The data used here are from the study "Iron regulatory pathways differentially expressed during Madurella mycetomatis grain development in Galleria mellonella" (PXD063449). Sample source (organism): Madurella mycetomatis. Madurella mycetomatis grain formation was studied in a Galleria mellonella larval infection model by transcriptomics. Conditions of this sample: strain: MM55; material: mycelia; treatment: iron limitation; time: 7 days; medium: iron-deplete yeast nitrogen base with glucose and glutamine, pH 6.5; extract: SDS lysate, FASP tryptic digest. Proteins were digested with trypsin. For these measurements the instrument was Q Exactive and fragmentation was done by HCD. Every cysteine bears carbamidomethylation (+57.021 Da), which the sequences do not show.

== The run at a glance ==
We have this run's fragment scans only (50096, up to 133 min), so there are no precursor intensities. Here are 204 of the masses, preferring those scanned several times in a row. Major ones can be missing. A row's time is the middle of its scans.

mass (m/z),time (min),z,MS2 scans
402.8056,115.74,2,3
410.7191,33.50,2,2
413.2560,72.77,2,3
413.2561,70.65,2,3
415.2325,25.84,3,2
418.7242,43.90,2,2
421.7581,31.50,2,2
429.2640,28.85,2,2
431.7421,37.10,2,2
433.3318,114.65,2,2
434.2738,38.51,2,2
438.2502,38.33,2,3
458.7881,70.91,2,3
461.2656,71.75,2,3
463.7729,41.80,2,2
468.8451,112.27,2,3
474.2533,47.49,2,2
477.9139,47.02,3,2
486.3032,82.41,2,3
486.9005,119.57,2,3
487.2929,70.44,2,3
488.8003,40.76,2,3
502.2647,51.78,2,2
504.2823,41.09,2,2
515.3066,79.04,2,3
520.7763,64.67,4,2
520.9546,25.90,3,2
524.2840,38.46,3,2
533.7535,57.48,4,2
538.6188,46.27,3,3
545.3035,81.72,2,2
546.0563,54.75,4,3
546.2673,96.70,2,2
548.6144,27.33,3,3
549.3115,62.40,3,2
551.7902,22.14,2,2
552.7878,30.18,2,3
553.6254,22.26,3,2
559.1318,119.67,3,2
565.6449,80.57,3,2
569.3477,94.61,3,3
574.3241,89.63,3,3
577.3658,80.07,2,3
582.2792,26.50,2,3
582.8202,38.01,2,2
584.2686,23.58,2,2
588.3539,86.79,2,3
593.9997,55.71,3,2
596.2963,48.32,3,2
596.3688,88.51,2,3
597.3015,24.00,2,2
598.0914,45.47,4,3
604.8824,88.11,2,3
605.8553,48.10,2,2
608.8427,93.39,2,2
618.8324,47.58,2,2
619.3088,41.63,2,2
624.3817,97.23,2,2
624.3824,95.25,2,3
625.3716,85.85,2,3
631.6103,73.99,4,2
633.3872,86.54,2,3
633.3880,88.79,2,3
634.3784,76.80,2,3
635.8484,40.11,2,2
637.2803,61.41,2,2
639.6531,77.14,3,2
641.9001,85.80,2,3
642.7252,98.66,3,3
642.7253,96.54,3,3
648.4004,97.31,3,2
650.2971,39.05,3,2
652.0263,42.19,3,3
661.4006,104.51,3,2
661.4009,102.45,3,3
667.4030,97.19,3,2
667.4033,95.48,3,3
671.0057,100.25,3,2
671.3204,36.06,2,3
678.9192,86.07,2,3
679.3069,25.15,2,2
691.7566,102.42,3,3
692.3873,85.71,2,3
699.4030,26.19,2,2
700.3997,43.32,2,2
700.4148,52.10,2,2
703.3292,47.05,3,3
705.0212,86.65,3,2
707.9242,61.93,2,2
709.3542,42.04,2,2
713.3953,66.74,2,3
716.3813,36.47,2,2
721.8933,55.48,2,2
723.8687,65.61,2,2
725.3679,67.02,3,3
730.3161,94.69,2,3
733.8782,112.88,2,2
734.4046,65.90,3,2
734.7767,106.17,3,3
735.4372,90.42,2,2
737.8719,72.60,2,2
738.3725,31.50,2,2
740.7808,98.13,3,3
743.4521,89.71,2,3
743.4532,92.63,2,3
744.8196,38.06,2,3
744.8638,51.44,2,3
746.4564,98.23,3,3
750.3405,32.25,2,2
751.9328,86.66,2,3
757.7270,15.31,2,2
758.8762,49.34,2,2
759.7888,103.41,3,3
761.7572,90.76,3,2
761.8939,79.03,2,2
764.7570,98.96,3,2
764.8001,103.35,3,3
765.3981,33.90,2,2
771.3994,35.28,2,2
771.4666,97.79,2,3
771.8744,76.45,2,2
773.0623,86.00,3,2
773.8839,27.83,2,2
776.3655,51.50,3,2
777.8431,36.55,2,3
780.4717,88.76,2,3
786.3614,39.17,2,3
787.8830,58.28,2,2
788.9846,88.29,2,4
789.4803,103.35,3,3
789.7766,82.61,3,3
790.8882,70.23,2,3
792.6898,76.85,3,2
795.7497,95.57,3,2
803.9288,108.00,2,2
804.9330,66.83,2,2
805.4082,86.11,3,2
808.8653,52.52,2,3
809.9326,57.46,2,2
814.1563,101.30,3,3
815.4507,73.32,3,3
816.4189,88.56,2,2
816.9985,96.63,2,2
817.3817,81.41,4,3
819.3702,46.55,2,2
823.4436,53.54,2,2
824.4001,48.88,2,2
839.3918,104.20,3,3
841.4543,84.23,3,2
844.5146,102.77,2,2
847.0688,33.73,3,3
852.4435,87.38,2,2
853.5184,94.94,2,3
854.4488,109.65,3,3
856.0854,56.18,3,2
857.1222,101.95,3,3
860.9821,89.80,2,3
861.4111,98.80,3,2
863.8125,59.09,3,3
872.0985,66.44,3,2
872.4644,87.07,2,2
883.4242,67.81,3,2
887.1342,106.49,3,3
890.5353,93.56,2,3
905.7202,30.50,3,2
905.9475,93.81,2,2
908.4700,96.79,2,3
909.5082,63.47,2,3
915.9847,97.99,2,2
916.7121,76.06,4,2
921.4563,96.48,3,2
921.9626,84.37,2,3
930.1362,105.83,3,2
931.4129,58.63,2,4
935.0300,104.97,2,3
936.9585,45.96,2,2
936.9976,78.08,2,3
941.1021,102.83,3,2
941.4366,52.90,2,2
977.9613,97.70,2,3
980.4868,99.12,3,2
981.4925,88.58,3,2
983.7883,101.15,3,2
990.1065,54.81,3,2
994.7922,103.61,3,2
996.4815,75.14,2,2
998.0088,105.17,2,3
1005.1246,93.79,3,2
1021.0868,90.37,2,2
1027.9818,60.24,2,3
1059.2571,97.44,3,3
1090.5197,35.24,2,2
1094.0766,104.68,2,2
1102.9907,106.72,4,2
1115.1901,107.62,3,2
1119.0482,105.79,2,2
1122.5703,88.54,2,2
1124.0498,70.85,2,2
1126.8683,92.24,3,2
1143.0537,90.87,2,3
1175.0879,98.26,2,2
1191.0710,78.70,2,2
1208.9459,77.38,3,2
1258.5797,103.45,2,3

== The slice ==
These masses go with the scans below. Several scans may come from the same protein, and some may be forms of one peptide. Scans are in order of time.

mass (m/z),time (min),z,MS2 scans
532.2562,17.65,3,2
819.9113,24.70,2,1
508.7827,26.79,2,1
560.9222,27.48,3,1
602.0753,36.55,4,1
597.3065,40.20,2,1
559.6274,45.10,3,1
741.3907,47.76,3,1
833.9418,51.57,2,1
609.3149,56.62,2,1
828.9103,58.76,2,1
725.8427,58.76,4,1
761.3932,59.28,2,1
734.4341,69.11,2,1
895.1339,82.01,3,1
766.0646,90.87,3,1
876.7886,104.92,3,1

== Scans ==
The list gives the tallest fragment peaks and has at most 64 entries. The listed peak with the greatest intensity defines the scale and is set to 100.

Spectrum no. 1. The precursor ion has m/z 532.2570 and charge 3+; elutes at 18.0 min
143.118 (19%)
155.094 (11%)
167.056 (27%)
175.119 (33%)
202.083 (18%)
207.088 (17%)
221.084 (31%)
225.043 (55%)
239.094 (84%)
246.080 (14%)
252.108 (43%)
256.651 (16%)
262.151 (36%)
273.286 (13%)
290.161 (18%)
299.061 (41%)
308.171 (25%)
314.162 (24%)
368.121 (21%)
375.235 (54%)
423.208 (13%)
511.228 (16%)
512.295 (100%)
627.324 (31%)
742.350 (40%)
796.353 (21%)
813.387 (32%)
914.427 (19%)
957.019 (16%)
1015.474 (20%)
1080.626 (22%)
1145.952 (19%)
Peak annotations:
y1	175.119
y2	262.151
y3	375.235
y4	512.295
y4^2	256.651
y5	627.324
y5^2	314.162
y6	742.350
y7	813.387
y8	914.427
y9	1015.474
b3	308.171
y7-NH3	796.353
b3-H2O	290.161
a2	143.118
int(NS)	202.083
int(HN)	252.108
int(DDH)	368.121
Hits:
#1 AVHNSATTADDHLSR - confident, 99%

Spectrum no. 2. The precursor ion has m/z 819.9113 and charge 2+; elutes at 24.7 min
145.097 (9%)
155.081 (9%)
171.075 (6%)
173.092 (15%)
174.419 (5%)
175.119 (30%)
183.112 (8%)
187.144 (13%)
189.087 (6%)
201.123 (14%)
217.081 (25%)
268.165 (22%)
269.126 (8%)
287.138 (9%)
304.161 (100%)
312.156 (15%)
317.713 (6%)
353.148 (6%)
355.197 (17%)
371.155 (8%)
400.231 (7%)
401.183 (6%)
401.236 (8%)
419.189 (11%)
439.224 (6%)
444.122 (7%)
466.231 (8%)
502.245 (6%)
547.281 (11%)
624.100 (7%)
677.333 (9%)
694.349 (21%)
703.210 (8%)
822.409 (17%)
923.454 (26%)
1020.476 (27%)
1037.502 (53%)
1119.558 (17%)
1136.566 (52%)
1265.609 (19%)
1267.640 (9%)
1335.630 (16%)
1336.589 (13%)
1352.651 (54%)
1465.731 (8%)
Peak annotations: no assignments
Hits: unknown

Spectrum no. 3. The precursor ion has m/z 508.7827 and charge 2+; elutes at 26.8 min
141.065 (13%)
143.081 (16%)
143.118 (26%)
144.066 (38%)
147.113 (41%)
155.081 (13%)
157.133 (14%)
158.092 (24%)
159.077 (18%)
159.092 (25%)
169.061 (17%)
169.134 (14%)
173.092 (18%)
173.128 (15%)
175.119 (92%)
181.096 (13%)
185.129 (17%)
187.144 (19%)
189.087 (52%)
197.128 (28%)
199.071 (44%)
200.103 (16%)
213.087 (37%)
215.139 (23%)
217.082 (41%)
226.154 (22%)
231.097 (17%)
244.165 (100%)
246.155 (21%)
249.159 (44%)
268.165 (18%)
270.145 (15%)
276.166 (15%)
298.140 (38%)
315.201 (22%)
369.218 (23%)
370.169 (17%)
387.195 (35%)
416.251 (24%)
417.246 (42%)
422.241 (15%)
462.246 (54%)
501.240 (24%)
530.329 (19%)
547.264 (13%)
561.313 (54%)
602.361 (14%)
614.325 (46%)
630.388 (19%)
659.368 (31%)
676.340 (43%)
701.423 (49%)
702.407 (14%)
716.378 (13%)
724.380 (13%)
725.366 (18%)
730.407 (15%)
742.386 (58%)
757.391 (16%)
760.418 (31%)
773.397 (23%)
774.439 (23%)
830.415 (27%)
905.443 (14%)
Peak annotations:
y1	147.113
y2	244.165
y3	315.201
y4	416.251
y6	630.388
y7	701.423
b2	217.082
b4	387.195
b8	773.397
y2-H2O	226.154
b2-H2O	199.071
b3-H2O	298.140
a2	189.087
int(TAP)	270.145
Hits:
#1 DTVATITAPK - confident, 99%

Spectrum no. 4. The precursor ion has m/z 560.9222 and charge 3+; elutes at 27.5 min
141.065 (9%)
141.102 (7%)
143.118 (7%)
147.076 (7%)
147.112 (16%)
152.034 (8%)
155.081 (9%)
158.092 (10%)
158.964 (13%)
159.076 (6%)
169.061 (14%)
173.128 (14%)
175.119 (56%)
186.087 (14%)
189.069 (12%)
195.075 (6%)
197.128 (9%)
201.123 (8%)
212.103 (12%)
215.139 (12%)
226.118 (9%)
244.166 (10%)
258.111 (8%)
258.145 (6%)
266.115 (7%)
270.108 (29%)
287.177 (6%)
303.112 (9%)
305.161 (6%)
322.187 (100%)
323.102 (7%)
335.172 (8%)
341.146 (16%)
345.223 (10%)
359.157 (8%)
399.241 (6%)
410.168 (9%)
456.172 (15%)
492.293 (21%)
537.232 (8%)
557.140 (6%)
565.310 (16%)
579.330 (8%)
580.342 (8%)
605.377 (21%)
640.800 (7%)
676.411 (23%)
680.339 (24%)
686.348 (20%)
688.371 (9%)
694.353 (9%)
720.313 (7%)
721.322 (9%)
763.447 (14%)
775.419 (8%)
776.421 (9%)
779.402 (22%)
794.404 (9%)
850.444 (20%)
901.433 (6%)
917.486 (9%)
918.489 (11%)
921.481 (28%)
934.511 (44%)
Peak annotations:
y1	175.119
y2	322.187
y4	565.310
y5	680.339
y6	779.402
y7	850.444
y8	921.481
b2	189.069
b3	303.112
y1-NH3	158.092
y2-NH3	305.161
int(ADA)	258.111
int(PGD)	270.108
int(PGDA)	341.146
int(DKD)	359.157
int(PGDAD)	456.172
Hits:
#1 MGNPGDADAAVDKDFR at M+2 - confident, 99%

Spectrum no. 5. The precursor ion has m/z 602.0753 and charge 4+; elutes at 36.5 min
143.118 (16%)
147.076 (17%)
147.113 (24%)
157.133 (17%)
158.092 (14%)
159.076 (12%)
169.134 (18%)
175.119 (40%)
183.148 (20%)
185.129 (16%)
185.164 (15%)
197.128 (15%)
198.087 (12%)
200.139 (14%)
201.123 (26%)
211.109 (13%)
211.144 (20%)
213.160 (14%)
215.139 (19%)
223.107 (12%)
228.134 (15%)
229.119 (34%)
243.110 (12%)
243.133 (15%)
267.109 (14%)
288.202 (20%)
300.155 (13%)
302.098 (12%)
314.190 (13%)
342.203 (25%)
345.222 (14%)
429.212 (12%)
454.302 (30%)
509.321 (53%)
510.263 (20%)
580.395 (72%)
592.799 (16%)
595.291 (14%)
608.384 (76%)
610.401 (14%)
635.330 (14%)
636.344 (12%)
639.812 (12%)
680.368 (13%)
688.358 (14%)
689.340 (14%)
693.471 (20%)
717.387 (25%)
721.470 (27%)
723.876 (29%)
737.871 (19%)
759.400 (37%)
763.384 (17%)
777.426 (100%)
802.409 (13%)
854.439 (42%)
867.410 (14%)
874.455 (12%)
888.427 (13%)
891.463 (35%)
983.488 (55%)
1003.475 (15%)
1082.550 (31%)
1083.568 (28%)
Peak annotations:
y1	175.119
y2	288.202
y6	717.387
y7	854.439
y8	983.488
y9	1082.550
b5	509.321
b6	608.384
b7	721.470
y1-NH3	158.092
a6	580.395
a7	693.471
int(GEL)	300.155
int(GDE)	302.098
int(EIV)	342.203
Hits:
#1 RPVVGVLSTGDEIVEHDKGELR - fairly confident, 90%

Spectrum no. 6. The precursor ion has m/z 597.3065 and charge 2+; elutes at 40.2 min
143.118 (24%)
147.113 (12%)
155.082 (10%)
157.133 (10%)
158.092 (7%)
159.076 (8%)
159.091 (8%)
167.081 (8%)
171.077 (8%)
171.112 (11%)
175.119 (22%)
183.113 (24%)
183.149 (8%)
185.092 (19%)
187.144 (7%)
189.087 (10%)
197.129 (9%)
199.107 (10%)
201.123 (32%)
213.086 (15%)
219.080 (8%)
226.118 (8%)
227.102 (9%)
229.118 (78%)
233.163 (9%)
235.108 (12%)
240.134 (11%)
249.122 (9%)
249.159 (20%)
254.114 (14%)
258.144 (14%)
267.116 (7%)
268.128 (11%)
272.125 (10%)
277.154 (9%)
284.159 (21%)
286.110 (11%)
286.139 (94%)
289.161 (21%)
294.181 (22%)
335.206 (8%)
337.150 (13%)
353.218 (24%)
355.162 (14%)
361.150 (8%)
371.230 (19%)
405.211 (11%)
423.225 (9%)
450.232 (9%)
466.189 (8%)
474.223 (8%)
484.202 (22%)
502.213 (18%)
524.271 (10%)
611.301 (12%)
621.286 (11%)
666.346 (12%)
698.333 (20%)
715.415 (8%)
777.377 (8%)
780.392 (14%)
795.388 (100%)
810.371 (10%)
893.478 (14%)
Peak annotations:
y1	147.113
y2	294.181
y3	423.225
y4	524.271
y5	611.301
y6	698.333
y7	795.388
b2	229.118
b3	286.139
y2-NH3	277.154
y3-H2O	405.211
y7-H2O	777.377
b3-H2O	268.128
a2	201.123
a3	258.144
int(GL-CO)	143.118
int(PS-H2O)	167.081
int(ST-H2O)	171.077
int(GL)	171.112
int(PS)	185.092
int(ST)	189.087
int(PSS-H2O)	254.114
int(PSS)	272.125
int(PSSTE)	502.213
Hits:
#1 LDGLPSSTEFK - confident, 99%

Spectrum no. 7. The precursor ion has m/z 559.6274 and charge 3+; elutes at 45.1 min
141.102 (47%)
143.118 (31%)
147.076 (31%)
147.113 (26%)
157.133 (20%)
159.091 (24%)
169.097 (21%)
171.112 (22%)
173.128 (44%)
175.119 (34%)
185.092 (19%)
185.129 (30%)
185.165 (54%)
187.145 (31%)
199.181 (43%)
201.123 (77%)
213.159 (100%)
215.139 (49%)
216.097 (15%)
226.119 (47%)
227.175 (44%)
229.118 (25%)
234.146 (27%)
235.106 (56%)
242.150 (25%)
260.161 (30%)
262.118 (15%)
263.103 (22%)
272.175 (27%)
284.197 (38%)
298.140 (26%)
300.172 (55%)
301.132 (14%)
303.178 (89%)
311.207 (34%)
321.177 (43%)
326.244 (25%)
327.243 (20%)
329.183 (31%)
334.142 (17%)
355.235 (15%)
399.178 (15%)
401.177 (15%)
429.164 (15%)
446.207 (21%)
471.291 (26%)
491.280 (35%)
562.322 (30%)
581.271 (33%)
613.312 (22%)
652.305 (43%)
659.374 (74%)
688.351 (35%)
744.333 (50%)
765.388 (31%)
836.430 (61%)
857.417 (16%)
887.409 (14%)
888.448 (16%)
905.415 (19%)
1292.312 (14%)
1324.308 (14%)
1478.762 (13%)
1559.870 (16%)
Peak annotations:
y1	147.113
y2	234.146
y3	321.177
y5	491.280
y6	562.322
y7	659.374
b7	905.415
b7-H2O	887.409
b11-H2O^2	613.312
a2	215.139
a3	329.183
Hits:
#1 LENFHYTLPAGISSK - fairly confident, 95%

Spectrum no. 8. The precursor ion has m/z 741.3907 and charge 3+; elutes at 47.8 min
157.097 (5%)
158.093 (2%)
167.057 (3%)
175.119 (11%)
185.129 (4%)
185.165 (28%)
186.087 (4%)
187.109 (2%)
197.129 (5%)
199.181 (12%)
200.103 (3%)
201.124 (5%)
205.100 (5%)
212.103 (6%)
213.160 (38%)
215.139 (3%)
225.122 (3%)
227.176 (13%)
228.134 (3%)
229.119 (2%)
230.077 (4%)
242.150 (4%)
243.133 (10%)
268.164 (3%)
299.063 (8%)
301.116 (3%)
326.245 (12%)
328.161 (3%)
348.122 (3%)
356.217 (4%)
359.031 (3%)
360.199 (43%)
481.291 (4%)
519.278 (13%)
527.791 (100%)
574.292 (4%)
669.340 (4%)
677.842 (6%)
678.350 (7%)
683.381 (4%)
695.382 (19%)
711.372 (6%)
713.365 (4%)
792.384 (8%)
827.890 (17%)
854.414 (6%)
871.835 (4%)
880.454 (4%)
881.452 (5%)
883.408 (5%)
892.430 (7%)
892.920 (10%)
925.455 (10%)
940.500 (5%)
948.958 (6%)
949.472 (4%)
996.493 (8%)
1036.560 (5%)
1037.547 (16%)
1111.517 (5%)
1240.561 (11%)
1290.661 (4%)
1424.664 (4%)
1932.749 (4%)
Peak annotations:
y1	175.119
y3	360.199
y5	574.292
y9^2	527.791
y12^2	677.842
y15^2	792.384
y16^2	827.890
y17^2	892.430
y18^2	948.958
b2	213.160
b3	326.245
y1-NH3	158.093
y6-NH3	713.365
y8-NH3	940.500
y9-H2O	1036.560
y9-NH3	1037.547
y9-NH3^2	519.278
y12-NH3^2	669.340
y17-H2O^2	883.408
y19-H2O^2	996.493
a2	185.165
int(NA)	186.087
int(LL-CO)	199.181
int(PN)	212.103
int(LE-CO)	215.139
int(LE-H2O)	225.122
int(LL)	227.176
int(NL)	228.134
int(DN)	230.077
int(LE)	243.133
int(DNA)	301.116
int(LLE)	356.217
int(PNLR)	481.291
int(PNLRVD)	695.382
y12^2+i	678.350
Hits:
#1 VLLLEAGGDNADPNLRVDGQR - confident, 99%
Probably mixed in: LQEDAAGAEQFFR (2+), giving b2 242.150, y7 854.414, y8 925.455, y10 1111.517, y11 1240.561

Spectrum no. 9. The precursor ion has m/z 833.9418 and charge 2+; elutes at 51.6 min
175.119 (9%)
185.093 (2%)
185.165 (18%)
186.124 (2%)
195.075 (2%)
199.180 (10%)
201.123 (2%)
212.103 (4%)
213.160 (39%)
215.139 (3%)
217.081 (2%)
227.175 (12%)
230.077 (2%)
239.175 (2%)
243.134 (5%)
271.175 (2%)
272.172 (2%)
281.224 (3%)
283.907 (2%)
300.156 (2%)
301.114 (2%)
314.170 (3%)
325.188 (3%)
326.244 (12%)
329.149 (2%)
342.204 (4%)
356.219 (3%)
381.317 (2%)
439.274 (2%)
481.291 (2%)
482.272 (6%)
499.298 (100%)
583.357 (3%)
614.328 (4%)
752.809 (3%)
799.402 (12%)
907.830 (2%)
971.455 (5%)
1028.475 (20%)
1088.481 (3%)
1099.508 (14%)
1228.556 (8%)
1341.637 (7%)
Compared with scan 8, this peptide measures about 555.28 Da lighter. Recurring here: that scan's b2, b3 and y1.
Peak annotations:
y1	175.119
y4	499.298
y5	614.328
y7	799.402
y9	971.455
y10	1028.475
y11	1099.508
y12	1228.556
y13	1341.637
b2	213.160
b3	326.244
y2-NH3	271.175
y4-H2O	481.291
y4-NH3	482.272
a2	185.165
int(LL-CO)	199.180
int(PN)	212.103
int(LE-CO)	215.139
int(LL)	227.175
int(DN)	230.077
int(LE)	243.134
int(DNA)	301.114
int(LEA)	314.170
int(PNL)	325.188
int(LLE)	356.219
Hits:
#1 VLLLEAGGDNADPNLR - confident, 99%

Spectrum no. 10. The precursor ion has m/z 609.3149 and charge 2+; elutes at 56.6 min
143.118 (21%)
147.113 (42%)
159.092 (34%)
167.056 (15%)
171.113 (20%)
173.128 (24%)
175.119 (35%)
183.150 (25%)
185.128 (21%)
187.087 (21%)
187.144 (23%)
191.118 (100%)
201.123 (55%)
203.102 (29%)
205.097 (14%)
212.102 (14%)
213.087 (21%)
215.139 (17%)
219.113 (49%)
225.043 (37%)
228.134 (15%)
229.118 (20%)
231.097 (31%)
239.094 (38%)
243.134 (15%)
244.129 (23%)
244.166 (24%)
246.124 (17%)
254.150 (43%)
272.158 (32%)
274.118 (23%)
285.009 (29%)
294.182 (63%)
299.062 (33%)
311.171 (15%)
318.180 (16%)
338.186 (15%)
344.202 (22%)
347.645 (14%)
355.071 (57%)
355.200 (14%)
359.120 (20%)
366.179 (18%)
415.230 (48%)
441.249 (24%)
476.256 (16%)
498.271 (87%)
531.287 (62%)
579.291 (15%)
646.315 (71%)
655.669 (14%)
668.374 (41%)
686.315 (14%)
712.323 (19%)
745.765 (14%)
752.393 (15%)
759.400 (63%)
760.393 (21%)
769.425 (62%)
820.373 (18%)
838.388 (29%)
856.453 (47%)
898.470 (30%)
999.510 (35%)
Peak annotations:
y1	147.113
y2	294.182
y3	441.249
y4	498.271
y6	668.374
y7	769.425
y8	898.470
y9	999.510
b2	219.113
y7-NH3	752.393
a2	191.118
int(GIG)	228.134
int(TGI-H2O)	254.150
int(TGI)	272.158
int(IGF)	318.180
Hits:
#1 FATETGIGFFK - confident, 99%

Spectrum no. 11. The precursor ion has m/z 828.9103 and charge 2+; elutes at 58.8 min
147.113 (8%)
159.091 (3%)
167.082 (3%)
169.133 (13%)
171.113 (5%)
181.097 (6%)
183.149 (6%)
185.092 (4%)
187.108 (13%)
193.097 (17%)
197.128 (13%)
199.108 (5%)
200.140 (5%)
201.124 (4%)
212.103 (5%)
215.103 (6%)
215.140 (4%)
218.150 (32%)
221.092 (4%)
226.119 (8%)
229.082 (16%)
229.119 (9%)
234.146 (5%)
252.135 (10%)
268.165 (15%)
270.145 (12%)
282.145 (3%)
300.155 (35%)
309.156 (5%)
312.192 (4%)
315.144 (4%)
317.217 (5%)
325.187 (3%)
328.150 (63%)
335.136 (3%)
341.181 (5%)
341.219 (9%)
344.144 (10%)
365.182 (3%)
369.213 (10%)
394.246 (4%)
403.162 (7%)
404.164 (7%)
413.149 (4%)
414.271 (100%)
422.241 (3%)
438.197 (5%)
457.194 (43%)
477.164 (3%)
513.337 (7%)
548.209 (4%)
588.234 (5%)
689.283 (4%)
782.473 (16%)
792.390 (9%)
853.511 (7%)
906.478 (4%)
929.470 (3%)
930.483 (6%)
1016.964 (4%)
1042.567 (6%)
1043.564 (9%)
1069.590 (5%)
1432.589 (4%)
Peak annotations:
y1	147.113
y2	218.150
y3	317.217
y4	414.271
y5	513.337
y8	782.473
y9	853.511
y11	1069.590
b2	229.082
b3	328.150
b4	457.194
b5	588.234
b6	689.283
y2-H2O	200.140
y2-NH3	201.124
a3	300.155
int(VP-CO)	169.133
int(AV)	171.113
int(PT-H2O)	181.097
int(DV-CO)	187.108
int(VP)	197.128
int(PT)	199.108
int(DV)	215.103
int(VE)	229.119
int(APT-H2O)	252.135
int(AVP)	268.165
int(APT)	270.145
int(APTA)	341.181
int(DVE)	344.144
int(PTAV)	369.213
int(EMTD)	477.164
Hits:
#1 [+42.0106]-ADVEMTDAPTAVPVAK - confident, 99%

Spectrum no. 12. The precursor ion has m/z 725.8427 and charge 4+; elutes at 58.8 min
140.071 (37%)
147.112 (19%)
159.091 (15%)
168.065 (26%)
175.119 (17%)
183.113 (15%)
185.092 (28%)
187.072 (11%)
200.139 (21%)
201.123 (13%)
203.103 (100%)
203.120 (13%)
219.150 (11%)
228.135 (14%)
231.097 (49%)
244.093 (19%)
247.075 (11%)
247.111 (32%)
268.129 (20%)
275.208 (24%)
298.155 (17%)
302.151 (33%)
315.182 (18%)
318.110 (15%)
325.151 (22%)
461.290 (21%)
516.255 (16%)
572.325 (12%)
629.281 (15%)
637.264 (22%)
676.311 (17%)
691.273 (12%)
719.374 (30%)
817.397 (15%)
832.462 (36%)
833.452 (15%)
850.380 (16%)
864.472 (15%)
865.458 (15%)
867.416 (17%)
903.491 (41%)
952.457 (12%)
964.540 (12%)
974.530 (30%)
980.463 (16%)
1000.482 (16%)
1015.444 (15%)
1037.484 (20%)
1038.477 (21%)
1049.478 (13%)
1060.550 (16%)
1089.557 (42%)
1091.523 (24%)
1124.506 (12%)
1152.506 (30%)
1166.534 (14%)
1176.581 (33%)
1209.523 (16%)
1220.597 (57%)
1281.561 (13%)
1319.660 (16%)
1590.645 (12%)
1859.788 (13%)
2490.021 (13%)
Peak annotations:
y1	147.112
y2	275.208
y3	461.290
y5	719.374
y6	832.462
y7	903.491
y8	974.530
y9	1089.557
y10	1220.597
y11	1319.660
y14^2	817.397
b2	231.097
y4-H2O	572.325
a2	203.103
int(PGF)	302.151
int(MDA)	318.110
int(PGFYGD)	637.264
imm(W)	159.091
Hits:
#1 TENSTGRPGFYGDQAVMDAALEEWKK - fairly confident, 90%

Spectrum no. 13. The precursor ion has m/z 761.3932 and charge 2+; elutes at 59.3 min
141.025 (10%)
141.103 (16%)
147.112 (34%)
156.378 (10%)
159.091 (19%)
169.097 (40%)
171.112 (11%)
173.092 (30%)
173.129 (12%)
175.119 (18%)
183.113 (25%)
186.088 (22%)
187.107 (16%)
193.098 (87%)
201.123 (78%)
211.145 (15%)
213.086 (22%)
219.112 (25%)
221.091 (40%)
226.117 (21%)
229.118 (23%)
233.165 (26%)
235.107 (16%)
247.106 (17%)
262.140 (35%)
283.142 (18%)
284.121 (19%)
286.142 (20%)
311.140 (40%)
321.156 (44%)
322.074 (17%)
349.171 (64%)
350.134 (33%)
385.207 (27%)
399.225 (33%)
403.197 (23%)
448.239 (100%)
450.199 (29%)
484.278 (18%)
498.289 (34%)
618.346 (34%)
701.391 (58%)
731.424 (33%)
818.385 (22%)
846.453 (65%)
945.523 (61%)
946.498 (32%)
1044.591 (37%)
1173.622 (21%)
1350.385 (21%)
Peak annotations:
y1	147.112
y2	262.140
y3	349.171
y4	448.239
y6	618.346
y7	731.424
y8	846.453
y9	945.523
y10	1044.591
b3	186.088
b12	1173.622
int(DLG)	286.142
int(GYE)	350.134
int(VDLG)	385.207
int(DLGI)	399.225
Hits:
#1 GAGYEVVDLGIVSDK - confident, 99%

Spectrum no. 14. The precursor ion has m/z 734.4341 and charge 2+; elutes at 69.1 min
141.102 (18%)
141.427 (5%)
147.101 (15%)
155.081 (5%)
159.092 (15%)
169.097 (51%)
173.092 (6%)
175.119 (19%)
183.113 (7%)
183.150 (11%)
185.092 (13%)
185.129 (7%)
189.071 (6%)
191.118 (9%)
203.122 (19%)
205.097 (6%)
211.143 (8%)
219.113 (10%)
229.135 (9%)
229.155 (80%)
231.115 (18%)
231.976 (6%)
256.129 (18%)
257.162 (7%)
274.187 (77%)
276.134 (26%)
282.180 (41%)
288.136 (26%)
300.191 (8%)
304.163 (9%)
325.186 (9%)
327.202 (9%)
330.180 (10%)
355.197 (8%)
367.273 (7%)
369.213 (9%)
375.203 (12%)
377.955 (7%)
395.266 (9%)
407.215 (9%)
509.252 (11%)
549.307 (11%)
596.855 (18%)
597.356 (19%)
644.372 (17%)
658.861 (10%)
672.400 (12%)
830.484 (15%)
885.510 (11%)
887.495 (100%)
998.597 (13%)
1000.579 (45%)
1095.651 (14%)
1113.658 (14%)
Peak annotations:
y1	175.119
y2	274.187
y6	644.372
y9	887.495
y10	1000.579
y11	1113.658
b4	355.197
y2-NH3	257.162
y11-H2O	1095.651
b2-H2O	169.097
a4	327.202
int(SPA)	256.129
int(PAL)	282.180
int(SVL)	300.191
int(SPAL)	369.213
int(PALI)	395.266
Hits:
#1 VSPALIGSVLAADVR - fairly confident, 90%

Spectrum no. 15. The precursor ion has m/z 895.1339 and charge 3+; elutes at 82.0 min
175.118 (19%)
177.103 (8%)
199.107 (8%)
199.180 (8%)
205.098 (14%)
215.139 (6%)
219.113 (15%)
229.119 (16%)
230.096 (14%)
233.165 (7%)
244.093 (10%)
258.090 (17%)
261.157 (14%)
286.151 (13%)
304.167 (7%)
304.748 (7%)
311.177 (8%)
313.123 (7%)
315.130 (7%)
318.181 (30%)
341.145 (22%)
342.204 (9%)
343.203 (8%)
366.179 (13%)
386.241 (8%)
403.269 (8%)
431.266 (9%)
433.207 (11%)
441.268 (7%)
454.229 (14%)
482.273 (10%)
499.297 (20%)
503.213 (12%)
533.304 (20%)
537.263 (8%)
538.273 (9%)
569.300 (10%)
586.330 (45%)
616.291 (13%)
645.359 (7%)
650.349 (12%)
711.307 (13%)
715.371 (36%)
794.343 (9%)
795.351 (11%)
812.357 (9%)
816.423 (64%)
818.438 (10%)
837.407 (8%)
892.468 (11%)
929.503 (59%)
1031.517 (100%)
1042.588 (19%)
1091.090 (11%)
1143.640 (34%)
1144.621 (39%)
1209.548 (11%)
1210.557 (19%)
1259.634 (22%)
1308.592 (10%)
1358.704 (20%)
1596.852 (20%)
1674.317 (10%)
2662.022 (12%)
Peak annotations:
y1	175.118
y4	499.297
y5	586.330
y6	715.371
y7	816.423
y8	929.503
y9	1042.588
y10	1143.640
y14	1596.852
b5	503.213
b6	616.291
y2-NH3	286.151
y4-NH3	482.273
y5-NH3	569.300
int(AQD)	315.130
int(PEN)	341.145
int(DLL)	342.204
int(DLLV)	441.268
int(PENL)	454.229
int(PCPENL)	711.307
Hits:
#1 STAQDLLVPCPENLTILTESPVQR at M+2 - fairly confident, 90%

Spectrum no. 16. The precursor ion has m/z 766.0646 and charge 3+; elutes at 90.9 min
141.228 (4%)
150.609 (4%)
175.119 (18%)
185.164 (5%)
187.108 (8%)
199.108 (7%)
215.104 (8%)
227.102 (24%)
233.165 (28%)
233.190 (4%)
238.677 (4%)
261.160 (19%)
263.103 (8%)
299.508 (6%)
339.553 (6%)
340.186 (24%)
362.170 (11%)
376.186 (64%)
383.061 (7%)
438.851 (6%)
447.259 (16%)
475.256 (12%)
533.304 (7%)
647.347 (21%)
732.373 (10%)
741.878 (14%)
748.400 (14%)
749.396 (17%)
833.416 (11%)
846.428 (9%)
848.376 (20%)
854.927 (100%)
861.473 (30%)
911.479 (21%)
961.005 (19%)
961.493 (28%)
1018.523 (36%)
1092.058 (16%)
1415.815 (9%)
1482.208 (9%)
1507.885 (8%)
Peak annotations: no assignments
Hits: no confident match

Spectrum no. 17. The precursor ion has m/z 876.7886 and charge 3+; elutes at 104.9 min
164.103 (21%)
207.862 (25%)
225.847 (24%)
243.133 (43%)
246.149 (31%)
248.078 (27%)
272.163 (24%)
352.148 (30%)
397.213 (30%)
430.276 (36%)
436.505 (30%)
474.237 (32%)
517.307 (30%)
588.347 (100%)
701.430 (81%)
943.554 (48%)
Peak annotations:
y4	430.276
y5	517.307
y6	588.347
y7	701.430
y9	943.554
b3	272.163
int(LE)	243.133
Hits:
#1 LASYFDSDVLESVTSAELLASGVVR - fairly confident, 90%

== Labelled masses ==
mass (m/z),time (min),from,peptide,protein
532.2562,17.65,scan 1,AVHNSATTADDHLSR,HECT-type E3 ubiquitin transferase (A0A150ATJ7)
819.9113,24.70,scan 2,not assigned,-
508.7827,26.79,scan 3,DTVATITAPK,Pyranose dehydrogenase 3 (A0A175WA90)
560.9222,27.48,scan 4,MGNPGDADAAVDKDFR at M+2,Pyranose dehydrogenase 3 (A0A175WA90)
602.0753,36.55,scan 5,RPVVGVLSTGDEIVEHDKGELR,Gephyrin (A0A150AS58)
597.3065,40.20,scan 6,LDGLPSSTEFK,Pyranose dehydrogenase 3 (A0A175WA90)
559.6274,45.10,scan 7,LENFHYTLPAGISSK,Pyranose dehydrogenase 3 (A0A175WA90)
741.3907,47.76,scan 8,VLLLEAGGDNADPNLRVDGQR,Pyranose dehydrogenase 3 (A0A175WA90)
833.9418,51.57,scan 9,VLLLEAGGDNADPNLR,Pyranose dehydrogenase 3 (A0A175WA90)
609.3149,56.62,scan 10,FATETGIGFFK,Pyranose dehydrogenase 3 (A0A175WA90)
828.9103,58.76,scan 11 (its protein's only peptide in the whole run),[+42.0106]-ADVEMTDAPTAVPVAK,E3 ubiquitin-protein ligase RBX1 (A0A175W6U8) (rests on one peptide)
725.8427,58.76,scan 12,TENSTGRPGFYGDQAVMDAALEEWKK,Pyranose dehydrogenase 3 (A0A175WA90)
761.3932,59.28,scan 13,GAGYEVVDLGIVSDK,Gephyrin (A0A150AS58)
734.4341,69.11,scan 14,VSPALIGSVLAADVR,Gephyrin (A0A150AS58)
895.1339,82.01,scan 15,STAQDLLVPCPENLTILTESPVQR at M+2,Pyranose dehydrogenase 3 (A0A175WA90)
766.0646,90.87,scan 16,not assigned,-
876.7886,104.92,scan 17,LASYFDSDVLESVTSAELLASGVVR,HECT-type E3 ubiquitin transferase (A0A150ATJ7)

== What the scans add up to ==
- Scans 1 and 17: 2 peptides of HECT-type E3 ubiquitin transferase (MMYC01_200089, A0A150ATJ7). These scans cover residues 899-923 and 1312-1326 of its 1899 residues.
- Scans 3, 4, 6, 7, 8, 9, 10, 12 and 15: 9 peptides of Pyranose dehydrogenase 3 (MMYC01_204230, A0A175WA90). These scans cover residues 32-52, 129-143, 209-232, 311-336, 345-366, 468-477 and 504-519 of its 564 residues.
- Scans 5, 13 and 14: 3 peptides of Gephyrin (MMYC01_200150, A0A150AS58). These scans cover residues 268-282, 435-456 and 474-488 of its 680 residues.